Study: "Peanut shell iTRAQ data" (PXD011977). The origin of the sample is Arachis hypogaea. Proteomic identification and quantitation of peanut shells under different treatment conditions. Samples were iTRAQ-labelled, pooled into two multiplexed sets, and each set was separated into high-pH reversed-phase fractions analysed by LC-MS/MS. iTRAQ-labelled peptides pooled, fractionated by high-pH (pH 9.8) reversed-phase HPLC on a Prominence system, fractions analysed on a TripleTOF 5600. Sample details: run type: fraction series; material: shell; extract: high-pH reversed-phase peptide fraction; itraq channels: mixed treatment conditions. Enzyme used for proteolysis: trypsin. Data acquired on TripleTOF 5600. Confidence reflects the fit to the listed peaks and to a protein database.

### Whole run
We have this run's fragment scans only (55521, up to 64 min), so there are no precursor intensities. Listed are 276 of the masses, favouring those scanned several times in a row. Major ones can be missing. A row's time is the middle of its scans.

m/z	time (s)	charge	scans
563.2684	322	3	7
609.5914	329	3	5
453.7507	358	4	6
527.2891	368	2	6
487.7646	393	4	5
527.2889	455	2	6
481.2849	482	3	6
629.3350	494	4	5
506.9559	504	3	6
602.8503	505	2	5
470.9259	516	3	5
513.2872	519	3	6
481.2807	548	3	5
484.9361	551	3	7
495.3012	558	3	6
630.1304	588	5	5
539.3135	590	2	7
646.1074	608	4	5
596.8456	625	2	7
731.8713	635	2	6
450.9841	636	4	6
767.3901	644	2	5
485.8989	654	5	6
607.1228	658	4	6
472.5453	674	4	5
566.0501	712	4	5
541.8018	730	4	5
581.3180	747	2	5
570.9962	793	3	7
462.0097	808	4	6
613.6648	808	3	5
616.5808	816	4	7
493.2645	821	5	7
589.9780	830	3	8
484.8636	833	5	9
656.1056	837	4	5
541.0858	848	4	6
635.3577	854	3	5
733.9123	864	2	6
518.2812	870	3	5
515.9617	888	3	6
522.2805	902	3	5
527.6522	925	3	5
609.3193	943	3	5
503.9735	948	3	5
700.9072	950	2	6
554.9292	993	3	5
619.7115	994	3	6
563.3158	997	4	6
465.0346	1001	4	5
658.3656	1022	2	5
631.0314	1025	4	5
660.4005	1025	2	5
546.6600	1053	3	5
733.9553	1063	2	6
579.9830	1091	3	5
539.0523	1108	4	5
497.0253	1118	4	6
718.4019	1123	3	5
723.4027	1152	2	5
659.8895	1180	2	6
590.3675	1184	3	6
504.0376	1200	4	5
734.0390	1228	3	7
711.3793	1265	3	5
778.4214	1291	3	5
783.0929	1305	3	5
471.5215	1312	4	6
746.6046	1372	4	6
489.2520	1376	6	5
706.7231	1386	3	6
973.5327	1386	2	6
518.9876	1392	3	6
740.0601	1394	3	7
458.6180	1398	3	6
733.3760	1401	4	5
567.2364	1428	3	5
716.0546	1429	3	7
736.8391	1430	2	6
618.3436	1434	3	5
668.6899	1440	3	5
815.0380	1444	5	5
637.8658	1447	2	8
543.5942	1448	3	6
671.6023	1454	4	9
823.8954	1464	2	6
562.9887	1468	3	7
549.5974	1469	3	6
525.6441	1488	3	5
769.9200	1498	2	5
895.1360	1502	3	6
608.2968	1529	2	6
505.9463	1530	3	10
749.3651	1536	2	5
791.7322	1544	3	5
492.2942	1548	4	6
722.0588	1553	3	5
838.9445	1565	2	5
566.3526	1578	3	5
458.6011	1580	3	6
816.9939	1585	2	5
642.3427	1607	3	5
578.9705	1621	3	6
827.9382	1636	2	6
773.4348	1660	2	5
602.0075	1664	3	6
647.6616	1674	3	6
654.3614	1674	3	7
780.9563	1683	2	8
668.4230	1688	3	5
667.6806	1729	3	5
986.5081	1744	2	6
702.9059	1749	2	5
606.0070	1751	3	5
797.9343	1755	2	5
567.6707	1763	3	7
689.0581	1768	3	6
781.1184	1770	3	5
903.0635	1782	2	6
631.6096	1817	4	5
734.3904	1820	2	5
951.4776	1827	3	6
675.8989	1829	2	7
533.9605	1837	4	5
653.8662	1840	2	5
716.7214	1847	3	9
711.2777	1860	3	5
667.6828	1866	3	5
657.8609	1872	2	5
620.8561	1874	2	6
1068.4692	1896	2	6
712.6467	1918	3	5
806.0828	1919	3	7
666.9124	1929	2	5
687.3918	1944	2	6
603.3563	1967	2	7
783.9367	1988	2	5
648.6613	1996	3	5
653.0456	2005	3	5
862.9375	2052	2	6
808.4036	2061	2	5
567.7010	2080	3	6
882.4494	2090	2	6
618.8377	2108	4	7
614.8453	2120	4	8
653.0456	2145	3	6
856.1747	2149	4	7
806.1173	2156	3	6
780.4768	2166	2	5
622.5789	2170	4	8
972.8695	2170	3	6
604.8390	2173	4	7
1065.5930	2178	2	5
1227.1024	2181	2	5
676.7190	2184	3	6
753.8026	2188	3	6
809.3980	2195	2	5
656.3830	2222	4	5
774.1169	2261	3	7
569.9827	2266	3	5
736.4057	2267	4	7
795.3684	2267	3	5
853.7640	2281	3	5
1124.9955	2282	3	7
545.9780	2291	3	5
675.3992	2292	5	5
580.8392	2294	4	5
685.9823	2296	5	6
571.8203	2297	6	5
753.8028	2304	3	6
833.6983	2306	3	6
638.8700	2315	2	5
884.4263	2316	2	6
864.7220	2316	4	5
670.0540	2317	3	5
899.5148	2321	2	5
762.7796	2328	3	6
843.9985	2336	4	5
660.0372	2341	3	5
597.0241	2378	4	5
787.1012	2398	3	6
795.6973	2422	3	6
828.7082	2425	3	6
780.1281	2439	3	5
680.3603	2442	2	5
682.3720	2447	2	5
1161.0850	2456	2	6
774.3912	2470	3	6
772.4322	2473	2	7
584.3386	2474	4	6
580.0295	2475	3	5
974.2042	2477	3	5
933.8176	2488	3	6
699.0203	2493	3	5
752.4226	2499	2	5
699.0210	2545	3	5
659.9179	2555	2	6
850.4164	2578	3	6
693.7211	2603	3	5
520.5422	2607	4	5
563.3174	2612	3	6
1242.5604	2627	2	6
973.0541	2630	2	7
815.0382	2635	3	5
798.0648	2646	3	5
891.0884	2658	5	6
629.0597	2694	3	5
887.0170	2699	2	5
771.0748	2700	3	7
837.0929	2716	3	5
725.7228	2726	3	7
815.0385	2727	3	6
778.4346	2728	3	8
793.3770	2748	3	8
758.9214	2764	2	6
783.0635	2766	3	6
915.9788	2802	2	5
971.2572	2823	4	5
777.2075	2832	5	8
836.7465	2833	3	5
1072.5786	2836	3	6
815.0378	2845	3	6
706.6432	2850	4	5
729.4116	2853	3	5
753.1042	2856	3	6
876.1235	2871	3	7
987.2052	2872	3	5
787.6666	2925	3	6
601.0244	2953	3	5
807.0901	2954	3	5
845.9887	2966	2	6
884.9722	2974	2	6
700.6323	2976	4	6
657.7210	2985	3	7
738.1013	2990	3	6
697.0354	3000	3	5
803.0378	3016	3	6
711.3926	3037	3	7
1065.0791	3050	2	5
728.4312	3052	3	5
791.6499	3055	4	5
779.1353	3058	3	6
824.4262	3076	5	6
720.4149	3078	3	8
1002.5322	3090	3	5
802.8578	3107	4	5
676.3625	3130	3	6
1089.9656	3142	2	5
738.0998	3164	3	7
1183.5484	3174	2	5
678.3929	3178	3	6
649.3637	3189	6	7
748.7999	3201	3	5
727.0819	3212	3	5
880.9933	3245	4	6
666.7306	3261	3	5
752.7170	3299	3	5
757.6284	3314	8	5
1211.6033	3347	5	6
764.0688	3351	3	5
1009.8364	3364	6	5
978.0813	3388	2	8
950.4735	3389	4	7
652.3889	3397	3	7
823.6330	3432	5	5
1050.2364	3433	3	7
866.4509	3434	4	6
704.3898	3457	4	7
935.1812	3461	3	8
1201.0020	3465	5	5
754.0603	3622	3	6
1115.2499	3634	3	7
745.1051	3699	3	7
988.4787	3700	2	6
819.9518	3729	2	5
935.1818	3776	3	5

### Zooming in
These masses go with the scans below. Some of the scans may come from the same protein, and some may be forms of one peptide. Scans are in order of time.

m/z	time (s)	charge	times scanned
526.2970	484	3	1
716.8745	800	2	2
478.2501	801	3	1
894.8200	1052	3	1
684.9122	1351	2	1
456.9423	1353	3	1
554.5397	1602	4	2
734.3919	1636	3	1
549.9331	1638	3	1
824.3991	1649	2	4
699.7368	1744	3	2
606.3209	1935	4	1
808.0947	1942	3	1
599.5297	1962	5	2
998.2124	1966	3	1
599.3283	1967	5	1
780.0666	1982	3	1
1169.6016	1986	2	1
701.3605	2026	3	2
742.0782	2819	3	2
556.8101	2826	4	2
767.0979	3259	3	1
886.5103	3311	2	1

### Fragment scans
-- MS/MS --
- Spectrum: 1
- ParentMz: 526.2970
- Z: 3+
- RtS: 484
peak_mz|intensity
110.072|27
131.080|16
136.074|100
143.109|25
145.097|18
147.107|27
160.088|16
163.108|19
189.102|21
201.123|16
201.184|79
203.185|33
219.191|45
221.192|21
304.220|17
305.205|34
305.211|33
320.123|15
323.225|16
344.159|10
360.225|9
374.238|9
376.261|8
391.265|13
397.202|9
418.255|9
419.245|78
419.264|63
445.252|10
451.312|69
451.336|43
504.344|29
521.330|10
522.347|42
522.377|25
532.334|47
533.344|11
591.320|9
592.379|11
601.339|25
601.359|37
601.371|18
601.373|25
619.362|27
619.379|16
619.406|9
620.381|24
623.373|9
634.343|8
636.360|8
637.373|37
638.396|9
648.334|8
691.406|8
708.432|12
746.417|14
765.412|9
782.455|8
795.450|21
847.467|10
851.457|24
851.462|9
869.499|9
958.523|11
Assignment: [+304.2054]-NISYSADAK[+304.2054], probability 99%
Identified fragments:
- 136.074: Imm-Y
- 419.245: b1
- 451.312: y1
- 532.334: b2
- 522.347: y2
- 637.373: y3
- 601.359: b3-18
- 305.211: cleaved tag
- 504.344: a2
- 851.457: b5-18
- 795.450: y5
- 619.379: b3
- 391.265: a1
- 708.432: y4
- 958.523: y6
- 765.412: b4-17
- 691.406: y4-17

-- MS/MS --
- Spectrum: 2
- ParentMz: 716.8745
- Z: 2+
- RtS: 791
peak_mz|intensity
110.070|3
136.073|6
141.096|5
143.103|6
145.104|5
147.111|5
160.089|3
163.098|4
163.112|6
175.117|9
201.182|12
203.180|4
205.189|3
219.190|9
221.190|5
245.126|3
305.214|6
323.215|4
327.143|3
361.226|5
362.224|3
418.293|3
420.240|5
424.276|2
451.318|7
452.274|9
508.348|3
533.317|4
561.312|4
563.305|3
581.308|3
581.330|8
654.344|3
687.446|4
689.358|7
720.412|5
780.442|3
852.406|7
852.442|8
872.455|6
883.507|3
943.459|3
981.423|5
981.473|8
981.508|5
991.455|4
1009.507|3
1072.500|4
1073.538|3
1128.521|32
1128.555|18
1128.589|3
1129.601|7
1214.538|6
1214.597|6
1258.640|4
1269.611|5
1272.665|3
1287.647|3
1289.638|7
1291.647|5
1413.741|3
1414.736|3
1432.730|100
Assignment: [+304.2054]-FEYQAEVSR, probability 99%
Identified fragments:
- 452.274: b1
- 175.117: y1
- 581.330: b2
- 981.473: y8
- 689.358: y6
- 852.406: y7
- 872.455: b4
- 136.073: Imm-Y
- 305.214: cleaved tag
- 361.226: y3
- 1258.640: b8
- 561.312: y5
- 245.126: y2-17
- 563.305: b2-18

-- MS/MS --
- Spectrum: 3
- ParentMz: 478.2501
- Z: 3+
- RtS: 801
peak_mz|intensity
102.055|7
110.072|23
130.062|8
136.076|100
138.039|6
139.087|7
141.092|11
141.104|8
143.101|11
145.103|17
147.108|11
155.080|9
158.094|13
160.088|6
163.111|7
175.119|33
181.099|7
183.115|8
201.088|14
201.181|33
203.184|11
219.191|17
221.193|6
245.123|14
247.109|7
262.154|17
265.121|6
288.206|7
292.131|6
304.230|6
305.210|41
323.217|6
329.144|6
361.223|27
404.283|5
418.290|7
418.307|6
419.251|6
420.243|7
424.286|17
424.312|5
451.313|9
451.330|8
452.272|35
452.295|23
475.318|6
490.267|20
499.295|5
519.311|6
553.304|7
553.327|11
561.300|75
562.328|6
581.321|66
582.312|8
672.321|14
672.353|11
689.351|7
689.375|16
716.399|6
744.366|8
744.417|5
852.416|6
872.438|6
The same neutral mass as scan 2, in a different charge state and at about the same time. Recurring here: scan 2's b2, b4, y1, y3, y5, y6 and y7.
Assignment: [+304.2054]-FEYQAEVSR, probability 99%
Identified fragments:
- 136.076: Imm-Y
- 561.300: y5
- 581.321: b2
- 175.119: y1
- 361.223: y3
- 490.267: y4
- 424.286: a1
- 262.154: y2
- 245.123: y2-17
- 672.321: y6-17
- 201.088: AE internal
- 158.094: y1-17
- 553.327: a2
- 689.351: y6
- 102.055: Imm-E
- 852.416: y7
- 872.438: b4
- 329.144: QAE internal
- 292.131: YQ internal
- 716.399: a3

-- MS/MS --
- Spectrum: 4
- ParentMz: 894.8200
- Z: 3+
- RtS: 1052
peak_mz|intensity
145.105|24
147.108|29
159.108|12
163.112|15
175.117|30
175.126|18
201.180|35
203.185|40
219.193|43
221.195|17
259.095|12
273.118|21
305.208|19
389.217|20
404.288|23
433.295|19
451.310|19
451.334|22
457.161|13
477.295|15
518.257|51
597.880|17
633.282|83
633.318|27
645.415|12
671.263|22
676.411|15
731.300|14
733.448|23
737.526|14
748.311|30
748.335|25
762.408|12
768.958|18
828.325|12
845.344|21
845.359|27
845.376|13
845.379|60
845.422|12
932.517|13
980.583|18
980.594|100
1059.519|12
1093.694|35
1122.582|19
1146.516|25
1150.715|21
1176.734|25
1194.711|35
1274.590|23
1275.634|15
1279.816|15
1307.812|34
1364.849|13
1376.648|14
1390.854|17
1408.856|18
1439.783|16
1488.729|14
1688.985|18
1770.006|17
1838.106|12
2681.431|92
Assignment: [+304.2054]-K[+304.2054]QDITITGASTLPN[+0.9840]DEVDR, probability 99%
Identified fragments:
- 980.594: b3
- 633.282: y5
- 518.257: y4
- 1093.694: b4
- 1194.711: b5
- 1307.812: b6
- 748.311: y6
- 175.117: y1
- 845.359: y7
- 1176.734: b5-18
- 1146.516: y10
- 1274.590: y12
- 733.448: b8^2
- 273.118: y2-17
- 389.217: y3
- 433.295: b2^2
- 768.958: b9^2
- 1408.856: b7
- 597.880: b5^2
- 1390.854: b7-18
- 1279.816: a6
- 1488.729: y14
- 737.526: b1
- 645.415: b6-18^2
- 1838.106: b12
- 828.325: y7-17

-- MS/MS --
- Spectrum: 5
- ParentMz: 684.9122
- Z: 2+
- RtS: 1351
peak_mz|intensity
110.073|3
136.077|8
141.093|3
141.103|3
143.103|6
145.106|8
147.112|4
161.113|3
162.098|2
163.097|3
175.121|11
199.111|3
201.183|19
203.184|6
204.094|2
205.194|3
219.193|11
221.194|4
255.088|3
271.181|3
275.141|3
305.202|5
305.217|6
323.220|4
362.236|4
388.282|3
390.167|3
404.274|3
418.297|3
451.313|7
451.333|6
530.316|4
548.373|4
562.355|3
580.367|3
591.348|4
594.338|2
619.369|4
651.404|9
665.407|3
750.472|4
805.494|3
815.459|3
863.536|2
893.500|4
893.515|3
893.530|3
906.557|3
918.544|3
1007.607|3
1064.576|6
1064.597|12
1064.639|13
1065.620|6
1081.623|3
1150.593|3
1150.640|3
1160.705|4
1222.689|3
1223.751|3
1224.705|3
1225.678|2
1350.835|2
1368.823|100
Assignment: [+304.2054]-GTQITLYLR, probability 90%
Identified fragments:
- 1064.597: b7-17
- 175.121: y1
- 136.077: Imm-Y
- 305.217: cleaved tag
- 362.236: b1
- 591.348: b3
- 271.181: y2-17
- 1007.607: y8
- 918.544: b6
- 906.557: y7
- 665.407: y5
- 805.494: b5
- 1081.623: b7

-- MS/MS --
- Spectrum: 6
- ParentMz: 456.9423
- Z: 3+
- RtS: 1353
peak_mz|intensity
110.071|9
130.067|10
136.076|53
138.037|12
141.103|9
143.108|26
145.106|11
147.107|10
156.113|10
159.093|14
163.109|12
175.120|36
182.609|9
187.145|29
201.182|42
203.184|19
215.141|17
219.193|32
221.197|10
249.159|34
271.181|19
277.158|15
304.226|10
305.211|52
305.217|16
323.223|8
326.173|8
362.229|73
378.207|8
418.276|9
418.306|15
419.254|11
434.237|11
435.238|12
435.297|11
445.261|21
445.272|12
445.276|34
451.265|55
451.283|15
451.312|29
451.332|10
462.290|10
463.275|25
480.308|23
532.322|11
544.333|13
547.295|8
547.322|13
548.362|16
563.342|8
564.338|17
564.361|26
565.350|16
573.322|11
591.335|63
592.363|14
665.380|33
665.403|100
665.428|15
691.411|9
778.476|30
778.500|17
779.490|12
The same neutral mass as scan 5, in a different charge state and at about the same time. Shared peaks include scan 5's b1, b3, y1 and y5.
Assignment: [+304.2054]-GTQITLYLR, probability 99%
Identified fragments:
- 665.403: y5
- 362.229: b1
- 591.335: b3
- 451.265: y3
- 136.076: Imm-Y
- 305.211: cleaved tag
- 175.120: y1
- 778.476: y6
- 564.361: y4
- 463.275: b2
- 445.261: y7-17^2
- 271.181: y2-17
- 547.322: y4-17
- 445.272: b2-18
- 434.237: y3-17
- 573.322: b3-18
- 563.342: a3

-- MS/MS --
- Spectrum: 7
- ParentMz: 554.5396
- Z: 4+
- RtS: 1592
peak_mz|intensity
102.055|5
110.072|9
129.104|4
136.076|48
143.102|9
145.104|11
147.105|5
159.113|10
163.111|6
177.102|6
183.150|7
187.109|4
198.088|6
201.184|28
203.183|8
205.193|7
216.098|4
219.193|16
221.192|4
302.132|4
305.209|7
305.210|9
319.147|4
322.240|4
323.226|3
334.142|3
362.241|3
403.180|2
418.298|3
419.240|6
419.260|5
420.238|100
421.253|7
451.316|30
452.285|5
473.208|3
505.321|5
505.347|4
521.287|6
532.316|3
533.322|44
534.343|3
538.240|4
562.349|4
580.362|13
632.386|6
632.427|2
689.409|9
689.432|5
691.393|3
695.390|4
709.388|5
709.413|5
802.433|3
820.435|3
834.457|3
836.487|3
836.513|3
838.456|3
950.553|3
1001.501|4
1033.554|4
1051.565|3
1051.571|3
Assignment: [+304.2054]-DIVGFNTYYEEEK[+304.2054], probability 99%
Identified fragments:
- 420.238: b1
- 136.076: Imm-Y
- 533.322: b2
- 451.316: y1
- 580.362: y2
- 305.210: cleaved tag
- 689.409: b4
- 632.386: b3
- 198.088: NT-18 internal
- 102.055: Imm-E
- 505.321: a2
- 709.413: y3
- 1033.554: b7-18
- 216.098: NT internal
- 1001.501: y5
- 562.349: y2-18
- 1051.571: b7
- 838.456: y4
- 691.393: y3-18
- 836.487: b5
- 820.435: y4-18

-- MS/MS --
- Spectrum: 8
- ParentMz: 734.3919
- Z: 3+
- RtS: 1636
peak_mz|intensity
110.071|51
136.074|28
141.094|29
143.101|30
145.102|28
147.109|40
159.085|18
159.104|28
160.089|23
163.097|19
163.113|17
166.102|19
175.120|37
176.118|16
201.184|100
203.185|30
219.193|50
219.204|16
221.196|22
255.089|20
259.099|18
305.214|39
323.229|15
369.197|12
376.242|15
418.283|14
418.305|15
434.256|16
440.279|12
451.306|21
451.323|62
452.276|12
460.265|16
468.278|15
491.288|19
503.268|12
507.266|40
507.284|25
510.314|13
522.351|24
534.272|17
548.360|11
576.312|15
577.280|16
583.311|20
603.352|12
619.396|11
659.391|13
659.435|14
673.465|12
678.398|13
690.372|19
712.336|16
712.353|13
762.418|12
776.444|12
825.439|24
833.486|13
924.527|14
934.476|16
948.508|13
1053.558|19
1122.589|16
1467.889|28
Assignment: [+304.2054]-YDELVESIDSSHAK[+304.2054], probability 99%
Identified fragments:
- 451.323: y1
- 110.071: Imm-H
- 305.214: cleaved tag
- 136.074: Imm-Y
- 522.351: y2
- 825.439: b4
- 583.311: b2
- 1053.558: b6
- 1122.589: b7-18
- 468.278: b1
- 712.353: b3
- 833.486: y5
- 948.508: y6
- 440.279: a1

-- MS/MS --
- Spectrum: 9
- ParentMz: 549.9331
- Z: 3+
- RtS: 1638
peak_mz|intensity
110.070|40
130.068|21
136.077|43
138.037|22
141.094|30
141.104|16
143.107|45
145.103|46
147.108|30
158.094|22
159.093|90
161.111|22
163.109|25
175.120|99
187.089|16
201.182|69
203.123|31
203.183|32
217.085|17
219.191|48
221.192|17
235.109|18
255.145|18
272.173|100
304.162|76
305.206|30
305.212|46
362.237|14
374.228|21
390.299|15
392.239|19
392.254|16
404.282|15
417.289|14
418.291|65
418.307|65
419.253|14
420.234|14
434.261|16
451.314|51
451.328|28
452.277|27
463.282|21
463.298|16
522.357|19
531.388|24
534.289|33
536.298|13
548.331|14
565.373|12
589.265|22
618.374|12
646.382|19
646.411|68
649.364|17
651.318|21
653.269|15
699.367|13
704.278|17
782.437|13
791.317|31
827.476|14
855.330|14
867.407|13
Assignment: [+304.2054]-LLDFSDSM[+15.9949]DER, probability 99%
Identified fragments:
- 175.120: y1
- 304.162: y2
- 646.411: b3
- 418.291: b1
- 305.212: cleaved tag
- 791.317: y7-64
- 531.388: b2
- 158.094: y1-17
- 390.299: a1
- 855.330: y7

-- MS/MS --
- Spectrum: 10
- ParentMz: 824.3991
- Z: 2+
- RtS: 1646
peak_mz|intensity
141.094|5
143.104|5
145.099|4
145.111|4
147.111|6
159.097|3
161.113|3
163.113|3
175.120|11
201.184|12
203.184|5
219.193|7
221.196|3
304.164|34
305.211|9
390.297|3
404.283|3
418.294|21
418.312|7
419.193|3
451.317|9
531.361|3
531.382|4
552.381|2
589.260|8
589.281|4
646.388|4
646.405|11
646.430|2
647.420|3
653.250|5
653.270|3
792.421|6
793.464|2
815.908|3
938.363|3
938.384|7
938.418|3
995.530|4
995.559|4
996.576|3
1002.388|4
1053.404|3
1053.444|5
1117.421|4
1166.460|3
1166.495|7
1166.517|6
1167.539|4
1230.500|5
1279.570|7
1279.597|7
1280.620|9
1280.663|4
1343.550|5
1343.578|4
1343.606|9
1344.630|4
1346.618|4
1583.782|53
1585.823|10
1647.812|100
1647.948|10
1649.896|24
The same neutral mass as scan 9, at another charge and at about the same time. Recurring here: that scan's b1, b2, b3, y1 and y2.
Assignment: [+304.2054]-LLDFSDSM[+15.9949]DER, probability 99%
Identified fragments:
- 304.164: y2
- 418.294: b1
- 646.405: b3
- 175.120: y1
- 305.211: cleaved tag
- 589.260: y5-64
- 938.384: y8-64
- 1166.495: y10-64
- 653.250: y5
- 1230.500: y10
- 531.382: b2
- 1002.388: y8
- 1117.421: y9
- 995.530: b6
- 1344.630: b9
- 390.297: a1
- 419.193: y3
- 793.464: b4

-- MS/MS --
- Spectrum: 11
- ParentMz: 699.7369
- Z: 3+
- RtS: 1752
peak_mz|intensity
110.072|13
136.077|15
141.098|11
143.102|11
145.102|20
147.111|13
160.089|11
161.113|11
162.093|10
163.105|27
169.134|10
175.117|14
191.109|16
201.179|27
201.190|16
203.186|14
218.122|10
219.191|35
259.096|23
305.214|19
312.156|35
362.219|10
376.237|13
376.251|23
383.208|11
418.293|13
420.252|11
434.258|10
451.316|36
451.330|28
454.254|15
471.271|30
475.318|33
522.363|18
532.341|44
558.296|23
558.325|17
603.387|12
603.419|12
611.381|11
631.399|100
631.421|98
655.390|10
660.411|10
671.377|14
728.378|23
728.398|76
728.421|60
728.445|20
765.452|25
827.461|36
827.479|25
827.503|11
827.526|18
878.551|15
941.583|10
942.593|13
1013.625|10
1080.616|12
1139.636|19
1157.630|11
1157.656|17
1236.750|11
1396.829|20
Assignment: [+304.2054]-AVGVPVDASGLVGISPAQR, probability 99%
Identified fragments:
- 631.399: b4
- 728.398: y7
- 532.341: b3
- 312.156: PVD internal
- 475.318: b2
- 471.271: y4
- 827.479: y8
- 376.251: b1
- 558.296: y5
- 305.214: cleaved tag
- 1139.636: b10-18
- 827.526: b6
- 1157.656: b10
- 671.377: y6
- 175.117: y1

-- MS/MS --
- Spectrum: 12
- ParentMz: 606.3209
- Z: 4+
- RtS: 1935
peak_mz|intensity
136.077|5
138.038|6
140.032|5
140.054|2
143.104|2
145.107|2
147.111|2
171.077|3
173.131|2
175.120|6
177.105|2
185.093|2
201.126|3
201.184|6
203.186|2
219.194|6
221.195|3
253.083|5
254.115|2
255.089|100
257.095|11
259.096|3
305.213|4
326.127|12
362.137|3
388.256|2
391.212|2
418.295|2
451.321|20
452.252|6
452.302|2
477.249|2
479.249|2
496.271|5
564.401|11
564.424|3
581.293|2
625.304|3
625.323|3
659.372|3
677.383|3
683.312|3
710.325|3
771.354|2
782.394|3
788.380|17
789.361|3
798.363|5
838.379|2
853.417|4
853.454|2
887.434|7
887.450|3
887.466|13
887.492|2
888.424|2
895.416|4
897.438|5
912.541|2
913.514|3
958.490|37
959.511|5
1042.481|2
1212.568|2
Assignment: [+304.2054]-M[+15.9949]EEQGFESTTVADILK[+304.2054], probability 90%
Identified fragments:
- 451.321: y1
- 564.401: y2
- 452.252: b1
- 895.416: b5
- 305.213: cleaved tag
- 710.325: b3
- 838.379: b4
- 581.293: b2
- 1042.481: b6

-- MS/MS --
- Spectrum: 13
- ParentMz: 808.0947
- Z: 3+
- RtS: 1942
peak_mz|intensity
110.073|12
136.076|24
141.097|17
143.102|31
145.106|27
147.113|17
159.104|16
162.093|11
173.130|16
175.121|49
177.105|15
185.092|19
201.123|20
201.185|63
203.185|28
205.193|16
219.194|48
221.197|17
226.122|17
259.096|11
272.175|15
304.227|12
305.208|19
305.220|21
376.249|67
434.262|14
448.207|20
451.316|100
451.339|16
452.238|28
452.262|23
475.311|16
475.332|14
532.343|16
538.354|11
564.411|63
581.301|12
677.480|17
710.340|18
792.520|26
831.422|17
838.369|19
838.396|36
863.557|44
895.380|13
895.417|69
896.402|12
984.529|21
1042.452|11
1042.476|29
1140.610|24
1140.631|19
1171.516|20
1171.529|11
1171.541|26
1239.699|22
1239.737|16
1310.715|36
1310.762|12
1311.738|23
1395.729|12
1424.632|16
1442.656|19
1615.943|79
The same neutral mass as scan 12, in a different charge state and at about the same time. The peaks in common include that scan's b2, b3, b4, b5, b6, y1 and y2.
Assignment: [+304.2054]-M[+15.9949]EEQGFESTTVADILK[+304.2054], probability 99%
Identified fragments:
- 451.316: y1
- 895.417: b5
- 564.411: y2
- 863.557: y5
- 838.396: b4
- 1042.476: b6
- 792.520: y4
- 1442.656: b10-18
- 710.340: b3
- 677.480: y3
- 831.422: b5-64
- 532.343: y7^2
- 581.301: b2
- 1171.529: b7

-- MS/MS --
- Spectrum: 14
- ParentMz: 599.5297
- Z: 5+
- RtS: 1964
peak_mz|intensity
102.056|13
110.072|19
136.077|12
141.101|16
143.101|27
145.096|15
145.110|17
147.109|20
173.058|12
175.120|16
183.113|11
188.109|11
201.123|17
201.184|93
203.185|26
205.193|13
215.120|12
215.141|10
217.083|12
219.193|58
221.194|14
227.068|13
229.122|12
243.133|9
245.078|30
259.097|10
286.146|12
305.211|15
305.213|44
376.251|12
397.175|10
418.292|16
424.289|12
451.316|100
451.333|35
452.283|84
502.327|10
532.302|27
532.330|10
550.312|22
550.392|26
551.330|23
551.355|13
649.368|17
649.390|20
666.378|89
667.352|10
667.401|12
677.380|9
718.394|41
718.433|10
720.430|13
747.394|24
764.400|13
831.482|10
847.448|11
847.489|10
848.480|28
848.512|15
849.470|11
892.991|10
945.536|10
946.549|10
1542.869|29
Assignment: [+304.2054]-FVDISK[+304.2054]EDLELGDEDEVK[+304.2054] as its M+1 isotope, probability 90%
Identified fragments:
- 451.316: y1
- 666.378: b3
- 452.283: b1
- 305.213: cleaved tag
- 1542.869: b8
- 848.480: b5-18
- 550.392: y2
- 551.355: b2
- 102.056: Imm-E
- 424.289: a1
- 892.991: b10^2
- 677.380: K[+304.2054]ED internal

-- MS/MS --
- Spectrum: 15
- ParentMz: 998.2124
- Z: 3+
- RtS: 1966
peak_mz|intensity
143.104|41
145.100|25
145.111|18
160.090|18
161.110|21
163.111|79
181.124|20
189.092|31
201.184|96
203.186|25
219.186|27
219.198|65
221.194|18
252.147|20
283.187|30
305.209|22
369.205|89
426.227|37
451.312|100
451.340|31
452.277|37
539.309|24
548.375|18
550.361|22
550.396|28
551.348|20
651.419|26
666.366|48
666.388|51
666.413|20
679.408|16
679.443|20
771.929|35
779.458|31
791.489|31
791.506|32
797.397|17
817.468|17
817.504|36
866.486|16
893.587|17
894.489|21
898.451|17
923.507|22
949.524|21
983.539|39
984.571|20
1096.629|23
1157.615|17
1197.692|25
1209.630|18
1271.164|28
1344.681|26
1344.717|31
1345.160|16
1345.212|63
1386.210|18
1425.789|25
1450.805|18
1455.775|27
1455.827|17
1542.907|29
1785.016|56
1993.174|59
Assignment: [+304.2054]-FVDISK[+304.2054]EDLELGDEDEVK[+304.2054], probability 99%
Identified fragments:
- 451.312: y1
- 1785.016: b10
- 666.366: b3
- 452.277: b1
- 771.929: b8^2
- 779.458: b4
- 550.396: y2
- 1271.164: y17^2
- 305.209: cleaved tag
- 923.507: y5
- 949.524: b11^2
- 679.443: y3
- 551.348: b2
- 1157.615: b15^2
- 866.486: b5

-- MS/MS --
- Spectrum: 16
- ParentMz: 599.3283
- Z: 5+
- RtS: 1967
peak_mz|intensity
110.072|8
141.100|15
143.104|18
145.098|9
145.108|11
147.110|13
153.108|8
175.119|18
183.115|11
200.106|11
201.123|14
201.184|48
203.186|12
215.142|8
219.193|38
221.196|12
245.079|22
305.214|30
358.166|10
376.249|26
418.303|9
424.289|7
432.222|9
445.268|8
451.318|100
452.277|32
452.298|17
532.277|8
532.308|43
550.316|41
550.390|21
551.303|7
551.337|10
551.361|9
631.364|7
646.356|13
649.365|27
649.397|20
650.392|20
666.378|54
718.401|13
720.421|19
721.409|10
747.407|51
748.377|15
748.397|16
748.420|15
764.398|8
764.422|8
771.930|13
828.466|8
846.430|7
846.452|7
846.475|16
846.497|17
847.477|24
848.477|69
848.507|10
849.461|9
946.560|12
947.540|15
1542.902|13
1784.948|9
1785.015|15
The same neutral mass as scan 15, in a different charge state and at about the same time. Shared peaks include that scan's b1, b3, b8^2, b10, y1 and y2.
Assignment: [+304.2054]-FVDISK[+304.2054]EDLELGDEDEVK[+304.2054], probability 90%
Identified fragments:
- 451.318: y1
- 848.477: b5-18
- 666.378: b3
- 452.277: b1
- 305.214: cleaved tag
- 550.390: y2
- 1785.015: b10
- 771.930: b8^2
- 828.466: b9^2
- 424.289: a1
Apparently also in the isolation window: [+304.2054]-ASSVAQVVTTLQER/3 at m/z 598.34, with y1 175.119, y3 432.222, b3 550.316, b5 720.421, b7 947.540

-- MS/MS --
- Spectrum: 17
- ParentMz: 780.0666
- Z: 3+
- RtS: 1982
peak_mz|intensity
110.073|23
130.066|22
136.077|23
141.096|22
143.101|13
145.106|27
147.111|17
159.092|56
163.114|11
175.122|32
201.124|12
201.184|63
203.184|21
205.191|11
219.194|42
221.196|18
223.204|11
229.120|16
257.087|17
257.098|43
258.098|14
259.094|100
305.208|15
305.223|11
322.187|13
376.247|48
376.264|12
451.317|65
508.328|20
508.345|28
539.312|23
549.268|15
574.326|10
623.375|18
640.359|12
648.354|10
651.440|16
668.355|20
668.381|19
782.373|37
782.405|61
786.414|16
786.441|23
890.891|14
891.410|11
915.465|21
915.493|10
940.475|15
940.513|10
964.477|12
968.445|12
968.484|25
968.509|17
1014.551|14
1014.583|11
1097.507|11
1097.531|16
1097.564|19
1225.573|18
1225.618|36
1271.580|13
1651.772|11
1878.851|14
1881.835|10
Assignment: [+304.2054]-AYENWEQVVEYDGK[+304.2054], probability 99%
Identified fragments:
- 451.317: y1
- 782.405: b4
- 159.092: Imm-W
- 376.247: b1
- 508.345: y2
- 968.484: b5
- 786.441: y4
- 136.077: Imm-Y
- 539.312: b2
- 915.465: y5
- 668.355: b3
- 623.375: y3
- 1225.573: b7
- 1097.531: b6
- 1014.551: y6
- 640.359: a3

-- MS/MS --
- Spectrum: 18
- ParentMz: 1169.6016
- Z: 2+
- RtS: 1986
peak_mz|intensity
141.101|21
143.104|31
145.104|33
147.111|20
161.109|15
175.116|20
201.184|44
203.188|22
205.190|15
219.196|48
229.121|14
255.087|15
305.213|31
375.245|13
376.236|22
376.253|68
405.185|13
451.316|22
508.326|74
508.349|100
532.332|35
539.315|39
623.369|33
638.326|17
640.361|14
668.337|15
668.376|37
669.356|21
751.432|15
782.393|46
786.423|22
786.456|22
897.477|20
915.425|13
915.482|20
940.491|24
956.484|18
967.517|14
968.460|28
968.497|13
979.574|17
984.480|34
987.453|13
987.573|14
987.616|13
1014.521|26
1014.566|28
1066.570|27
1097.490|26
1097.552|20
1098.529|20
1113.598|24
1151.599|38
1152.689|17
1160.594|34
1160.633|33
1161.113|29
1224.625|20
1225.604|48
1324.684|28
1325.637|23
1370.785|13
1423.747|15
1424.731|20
Same neutral mass as scan 17, at another charge and at about the same time. Recurring here: scan 17's b1, b2, b4, y1, y2, y3, y4 and y5.
Assignment: [+304.2054]-AYENWEQVVEYDGK[+304.2054], probability 99%
Identified fragments:
- 508.349: y2
- 376.253: b1
- 782.393: b4
- 539.315: b2
- 1160.594: precursor-18^2
- 623.369: y3
- 305.213: cleaved tag
- 968.460: b5
- 1014.521: y6
- 1113.598: y7
- 786.423: y4
- 451.316: y1
- 915.482: y5
- 897.477: y5-18
- 1224.625: y8-17
- 640.361: a3

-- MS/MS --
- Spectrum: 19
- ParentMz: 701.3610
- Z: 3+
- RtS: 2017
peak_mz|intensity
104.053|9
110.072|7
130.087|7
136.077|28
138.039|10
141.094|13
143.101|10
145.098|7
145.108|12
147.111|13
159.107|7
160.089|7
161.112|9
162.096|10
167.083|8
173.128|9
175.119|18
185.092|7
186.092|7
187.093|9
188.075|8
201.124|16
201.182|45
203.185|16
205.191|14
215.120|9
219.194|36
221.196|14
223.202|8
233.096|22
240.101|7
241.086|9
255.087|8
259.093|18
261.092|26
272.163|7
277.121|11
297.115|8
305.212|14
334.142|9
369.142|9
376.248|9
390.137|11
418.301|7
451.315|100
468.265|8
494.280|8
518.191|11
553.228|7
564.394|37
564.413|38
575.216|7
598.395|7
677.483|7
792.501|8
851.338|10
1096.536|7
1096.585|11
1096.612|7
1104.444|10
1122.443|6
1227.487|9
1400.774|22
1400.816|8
Relative to scan 12, this peptide measures about 320.19 Da lighter. The peaks in common include that scan's y1 and y2. Moved by the same mass: scan 12's b2 to 261.092, b3 to 390.137, b4 to 518.191, b5 to 575.216.
Assignment: MEEQGFESTTVADILK[+304.2054], probability 99%
Identified fragments:
- 451.315: y1
- 564.394: y2
- 261.092: b2
- 233.096: a2
- 305.212: cleaved tag
- 518.191: b4
- 390.137: b3
- 851.338: b7
- 334.142: GFE internal
- 104.053: Imm-M
- 792.501: y4
- 272.163: TVA internal
- 677.483: y3
- 575.216: b5
- 1122.443: b10-18

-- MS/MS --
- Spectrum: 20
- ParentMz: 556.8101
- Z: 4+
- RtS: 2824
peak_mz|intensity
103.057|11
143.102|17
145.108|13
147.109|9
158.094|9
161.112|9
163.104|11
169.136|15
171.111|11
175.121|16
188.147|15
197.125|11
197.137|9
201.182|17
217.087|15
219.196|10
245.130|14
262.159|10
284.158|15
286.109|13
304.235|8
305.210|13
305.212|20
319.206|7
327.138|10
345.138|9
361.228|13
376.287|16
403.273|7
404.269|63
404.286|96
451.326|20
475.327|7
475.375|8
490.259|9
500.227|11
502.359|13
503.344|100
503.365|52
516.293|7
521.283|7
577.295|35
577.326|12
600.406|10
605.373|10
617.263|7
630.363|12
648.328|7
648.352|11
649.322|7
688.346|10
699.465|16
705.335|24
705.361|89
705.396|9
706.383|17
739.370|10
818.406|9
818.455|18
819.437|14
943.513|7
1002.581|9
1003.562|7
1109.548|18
Assignment: [+304.2054]-VVPVSSELGSFLGASEVSR, probability 99%
Identified fragments:
- 503.344: b2
- 404.286: b1
- 705.361: y7
- 577.295: y5
- 305.212: cleaved tag
- 1109.548: y11
- 175.121: y1
- 699.465: b4
- 376.287: a1
- 600.406: b3
- 158.094: y1-17
- 490.259: y4
- 1002.581: b7
- 648.328: y6

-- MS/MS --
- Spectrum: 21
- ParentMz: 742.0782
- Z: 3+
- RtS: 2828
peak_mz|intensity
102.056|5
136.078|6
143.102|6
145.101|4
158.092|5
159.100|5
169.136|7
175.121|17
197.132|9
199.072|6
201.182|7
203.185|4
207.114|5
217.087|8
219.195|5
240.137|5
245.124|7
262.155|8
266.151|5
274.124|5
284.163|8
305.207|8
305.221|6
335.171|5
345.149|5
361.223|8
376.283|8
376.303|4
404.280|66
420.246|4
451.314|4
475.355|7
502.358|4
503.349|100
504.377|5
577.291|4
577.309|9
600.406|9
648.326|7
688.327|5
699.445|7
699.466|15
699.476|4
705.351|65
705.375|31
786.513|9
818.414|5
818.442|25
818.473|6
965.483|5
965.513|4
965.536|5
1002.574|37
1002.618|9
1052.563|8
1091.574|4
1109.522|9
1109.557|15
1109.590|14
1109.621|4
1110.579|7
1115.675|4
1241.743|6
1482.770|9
Same neutral mass as scan 20, in a different charge state and at about the same time. Recurring here: scan 20's b3, b4, b7, y1, y5, y6, y7 and y11.
Assignment: [+304.2054]-VVPVSSELGSFLGASEVSR, probability 99%
Identified fragments:
- 503.349: b2
- 404.280: b1
- 705.351: y7
- 1002.574: b7
- 818.442: y8
- 175.121: y1
- 699.466: b4
- 1109.557: y11
- 600.406: b3
- 786.513: b5
- 284.163: PVS internal
- 361.223: y3
- 262.155: y2
- 376.283: a1
- 475.355: a2
- 648.326: y6
- 245.124: y2-17
- 158.092: y1-17
- 102.056: Imm-E
- 266.151: PVS-18 internal
- 688.327: y7-17
- 577.291: y5
- 965.513: y9
- 1115.675: b8

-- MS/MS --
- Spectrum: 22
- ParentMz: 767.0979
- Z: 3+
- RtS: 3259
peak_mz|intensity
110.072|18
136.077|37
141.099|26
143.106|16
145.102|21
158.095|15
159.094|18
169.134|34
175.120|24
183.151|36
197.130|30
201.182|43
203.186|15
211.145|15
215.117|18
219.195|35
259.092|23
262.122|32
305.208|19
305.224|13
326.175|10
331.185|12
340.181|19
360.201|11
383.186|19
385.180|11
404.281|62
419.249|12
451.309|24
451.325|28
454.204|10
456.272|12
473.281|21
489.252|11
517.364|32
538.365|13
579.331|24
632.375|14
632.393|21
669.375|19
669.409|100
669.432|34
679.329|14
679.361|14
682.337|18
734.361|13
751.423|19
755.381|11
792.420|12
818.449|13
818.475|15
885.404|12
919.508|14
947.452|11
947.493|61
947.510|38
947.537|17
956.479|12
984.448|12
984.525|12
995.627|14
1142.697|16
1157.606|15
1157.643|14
Assignment: [+304.2054]-VLN[+0.9840]GEEPIFNIVPVIGAGR, probability 99%
Identified fragments:
- 669.409: y7
- 404.281: b1
- 947.493: b6
- 517.364: b2
- 175.120: y1
- 632.393: b3
- 473.281: y5
- 215.117: y2-17
- 158.095: y1-17
- 1157.643: b8
- 919.508: a6
- 818.449: b5
- 360.201: y4

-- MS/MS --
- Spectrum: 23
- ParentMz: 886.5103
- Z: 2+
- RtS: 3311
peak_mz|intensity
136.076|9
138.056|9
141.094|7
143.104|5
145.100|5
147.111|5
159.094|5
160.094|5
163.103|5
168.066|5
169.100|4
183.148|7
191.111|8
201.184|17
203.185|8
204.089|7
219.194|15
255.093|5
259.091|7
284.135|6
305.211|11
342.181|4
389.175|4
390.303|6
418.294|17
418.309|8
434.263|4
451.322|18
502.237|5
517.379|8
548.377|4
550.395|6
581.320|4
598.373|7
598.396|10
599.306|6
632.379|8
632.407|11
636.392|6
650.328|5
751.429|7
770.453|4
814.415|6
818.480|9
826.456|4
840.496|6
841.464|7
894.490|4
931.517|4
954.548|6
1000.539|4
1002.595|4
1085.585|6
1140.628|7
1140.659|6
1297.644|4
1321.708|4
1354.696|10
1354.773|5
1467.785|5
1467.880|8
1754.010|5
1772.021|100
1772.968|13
Assignment: [+304.2054]-IVDWLAGN[+0.9840]FK[+304.2054], probability 85%
Identified fragments:
- 1772.021: precursor
- 451.322: y1
- 418.294: b1
- 305.211: cleaved tag
- 598.396: y2
- 818.480: b4
- 1140.628: y7
- 841.464: y5
- 954.548: y6
- 390.303: a1
- 159.094: Imm-W
- 1002.595: b6
- 1321.708: b9

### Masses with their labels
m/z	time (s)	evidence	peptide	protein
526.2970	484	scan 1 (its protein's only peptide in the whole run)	[+304.2054]-NISYSADAK[+304.2054]	DNA repair RAD52-like protein (A0A445A6K5) (rests on one peptide)
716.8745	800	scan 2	[+304.2054]-FEYQAEVSR	Histidine kinase/HSP90-like ATPase domain-containing protein (A0A444Z3X1)
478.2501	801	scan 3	[+304.2054]-FEYQAEVSR	Histidine kinase/HSP90-like ATPase domain-containing protein (A0A444Z3X1)
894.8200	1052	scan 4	[+304.2054]-K[+304.2054]QDITITGASTLPN[+0.9840]DEVDR	Uncharacterized protein (A0A444ZC42)
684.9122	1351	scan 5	[+304.2054]-GTQITLYLR	Histidine kinase/HSP90-like ATPase domain-containing protein (A0A444Z3X1)
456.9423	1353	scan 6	[+304.2054]-GTQITLYLR	Histidine kinase/HSP90-like ATPase domain-containing protein (A0A444Z3X1)
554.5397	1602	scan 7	[+304.2054]-DIVGFNTYYEEEK[+304.2054]	Uncharacterized protein (A0A445D9V5)
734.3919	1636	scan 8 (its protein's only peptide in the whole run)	[+304.2054]-YDELVESIDSSHAK[+304.2054]	Uncharacterized protein (A0A445A0J1) (rests on one peptide)
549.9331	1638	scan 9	[+304.2054]-LLDFSDSM[+15.9949]DER	Uncharacterized protein (A0A445D9V5)
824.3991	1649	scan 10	[+304.2054]-LLDFSDSM[+15.9949]DER	Uncharacterized protein (A0A445D9V5)
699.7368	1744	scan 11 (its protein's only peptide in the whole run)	[+304.2054]-AVGVPVDASGLVGISPAQR	Histone-lysine N-methyltransferase (A0A445B1D4) (rests on one peptide)
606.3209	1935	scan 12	[+304.2054]-M[+15.9949]EEQGFESTTVADILK[+304.2054]	CBS domain-containing protein (A0A444YBV0)
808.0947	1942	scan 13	[+304.2054]-M[+15.9949]EEQGFESTTVADILK[+304.2054]	CBS domain-containing protein (A0A444YBV0)
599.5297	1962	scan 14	[+304.2054]-FVDISK[+304.2054]EDLELGDEDEVK[+304.2054] as its M+1 isotope	Histidine kinase/HSP90-like ATPase domain-containing protein (A0A444Z3X1)
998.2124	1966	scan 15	[+304.2054]-FVDISK[+304.2054]EDLELGDEDEVK[+304.2054]	Histidine kinase/HSP90-like ATPase domain-containing protein (A0A444Z3X1)
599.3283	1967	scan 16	[+304.2054]-FVDISK[+304.2054]EDLELGDEDEVK[+304.2054]	Histidine kinase/HSP90-like ATPase domain-containing protein (A0A444Z3X1)
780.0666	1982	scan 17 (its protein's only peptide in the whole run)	[+304.2054]-AYENWEQVVEYDGK[+304.2054]	Calmodulin-binding protein 60 B (A0A445AV84) (rests on one peptide)
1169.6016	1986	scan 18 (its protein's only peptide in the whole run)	[+304.2054]-AYENWEQVVEYDGK[+304.2054]	Calmodulin-binding protein 60 B (A0A445AV84) (rests on one peptide)
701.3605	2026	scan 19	MEEQGFESTTVADILK[+304.2054]	CBS domain-containing protein (A0A444YBV0)
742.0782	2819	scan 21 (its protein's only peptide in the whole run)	[+304.2054]-VVPVSSELGSFLGASEVSR	DM2 domain-containing protein (A0A444WV91) (rests on one peptide)
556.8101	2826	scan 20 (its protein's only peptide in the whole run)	[+304.2054]-VVPVSSELGSFLGASEVSR	DM2 domain-containing protein (A0A444WV91) (rests on one peptide)
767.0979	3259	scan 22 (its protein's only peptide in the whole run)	[+304.2054]-VLN[+0.9840]GEEPIFNIVPVIGAGR	Diphthine--ammonia ligase (A0A445CSH4) (rests on one peptide)
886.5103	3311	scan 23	[+304.2054]-IVDWLAGN[+0.9840]FK[+304.2054]	Uncharacterized protein (A0A444ZC42)

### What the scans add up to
- Scans 2, 3, 5, 6, 14, 15 and 16: 3 peptides of Histidine kinase/HSP90-like ATPase domain-containing protein (Ahy_B05g076766, A0A444Z3X1). These scans cover residues 88-96, 259-267 and 597-614 of its 800 residues.
- Scans 4 and 23: 2 peptides of Uncharacterized protein (Ahy_B04g069270, A0A444ZC42). These scans cover residues 298-307 and 558-576 of its 842 residues.
- Scans 7, 9 and 10: 2 peptides of Uncharacterized protein (Ahy_A04g017068, A0A445D9V5). These scans cover residues 357-369 and 425-435 of its 446 residues.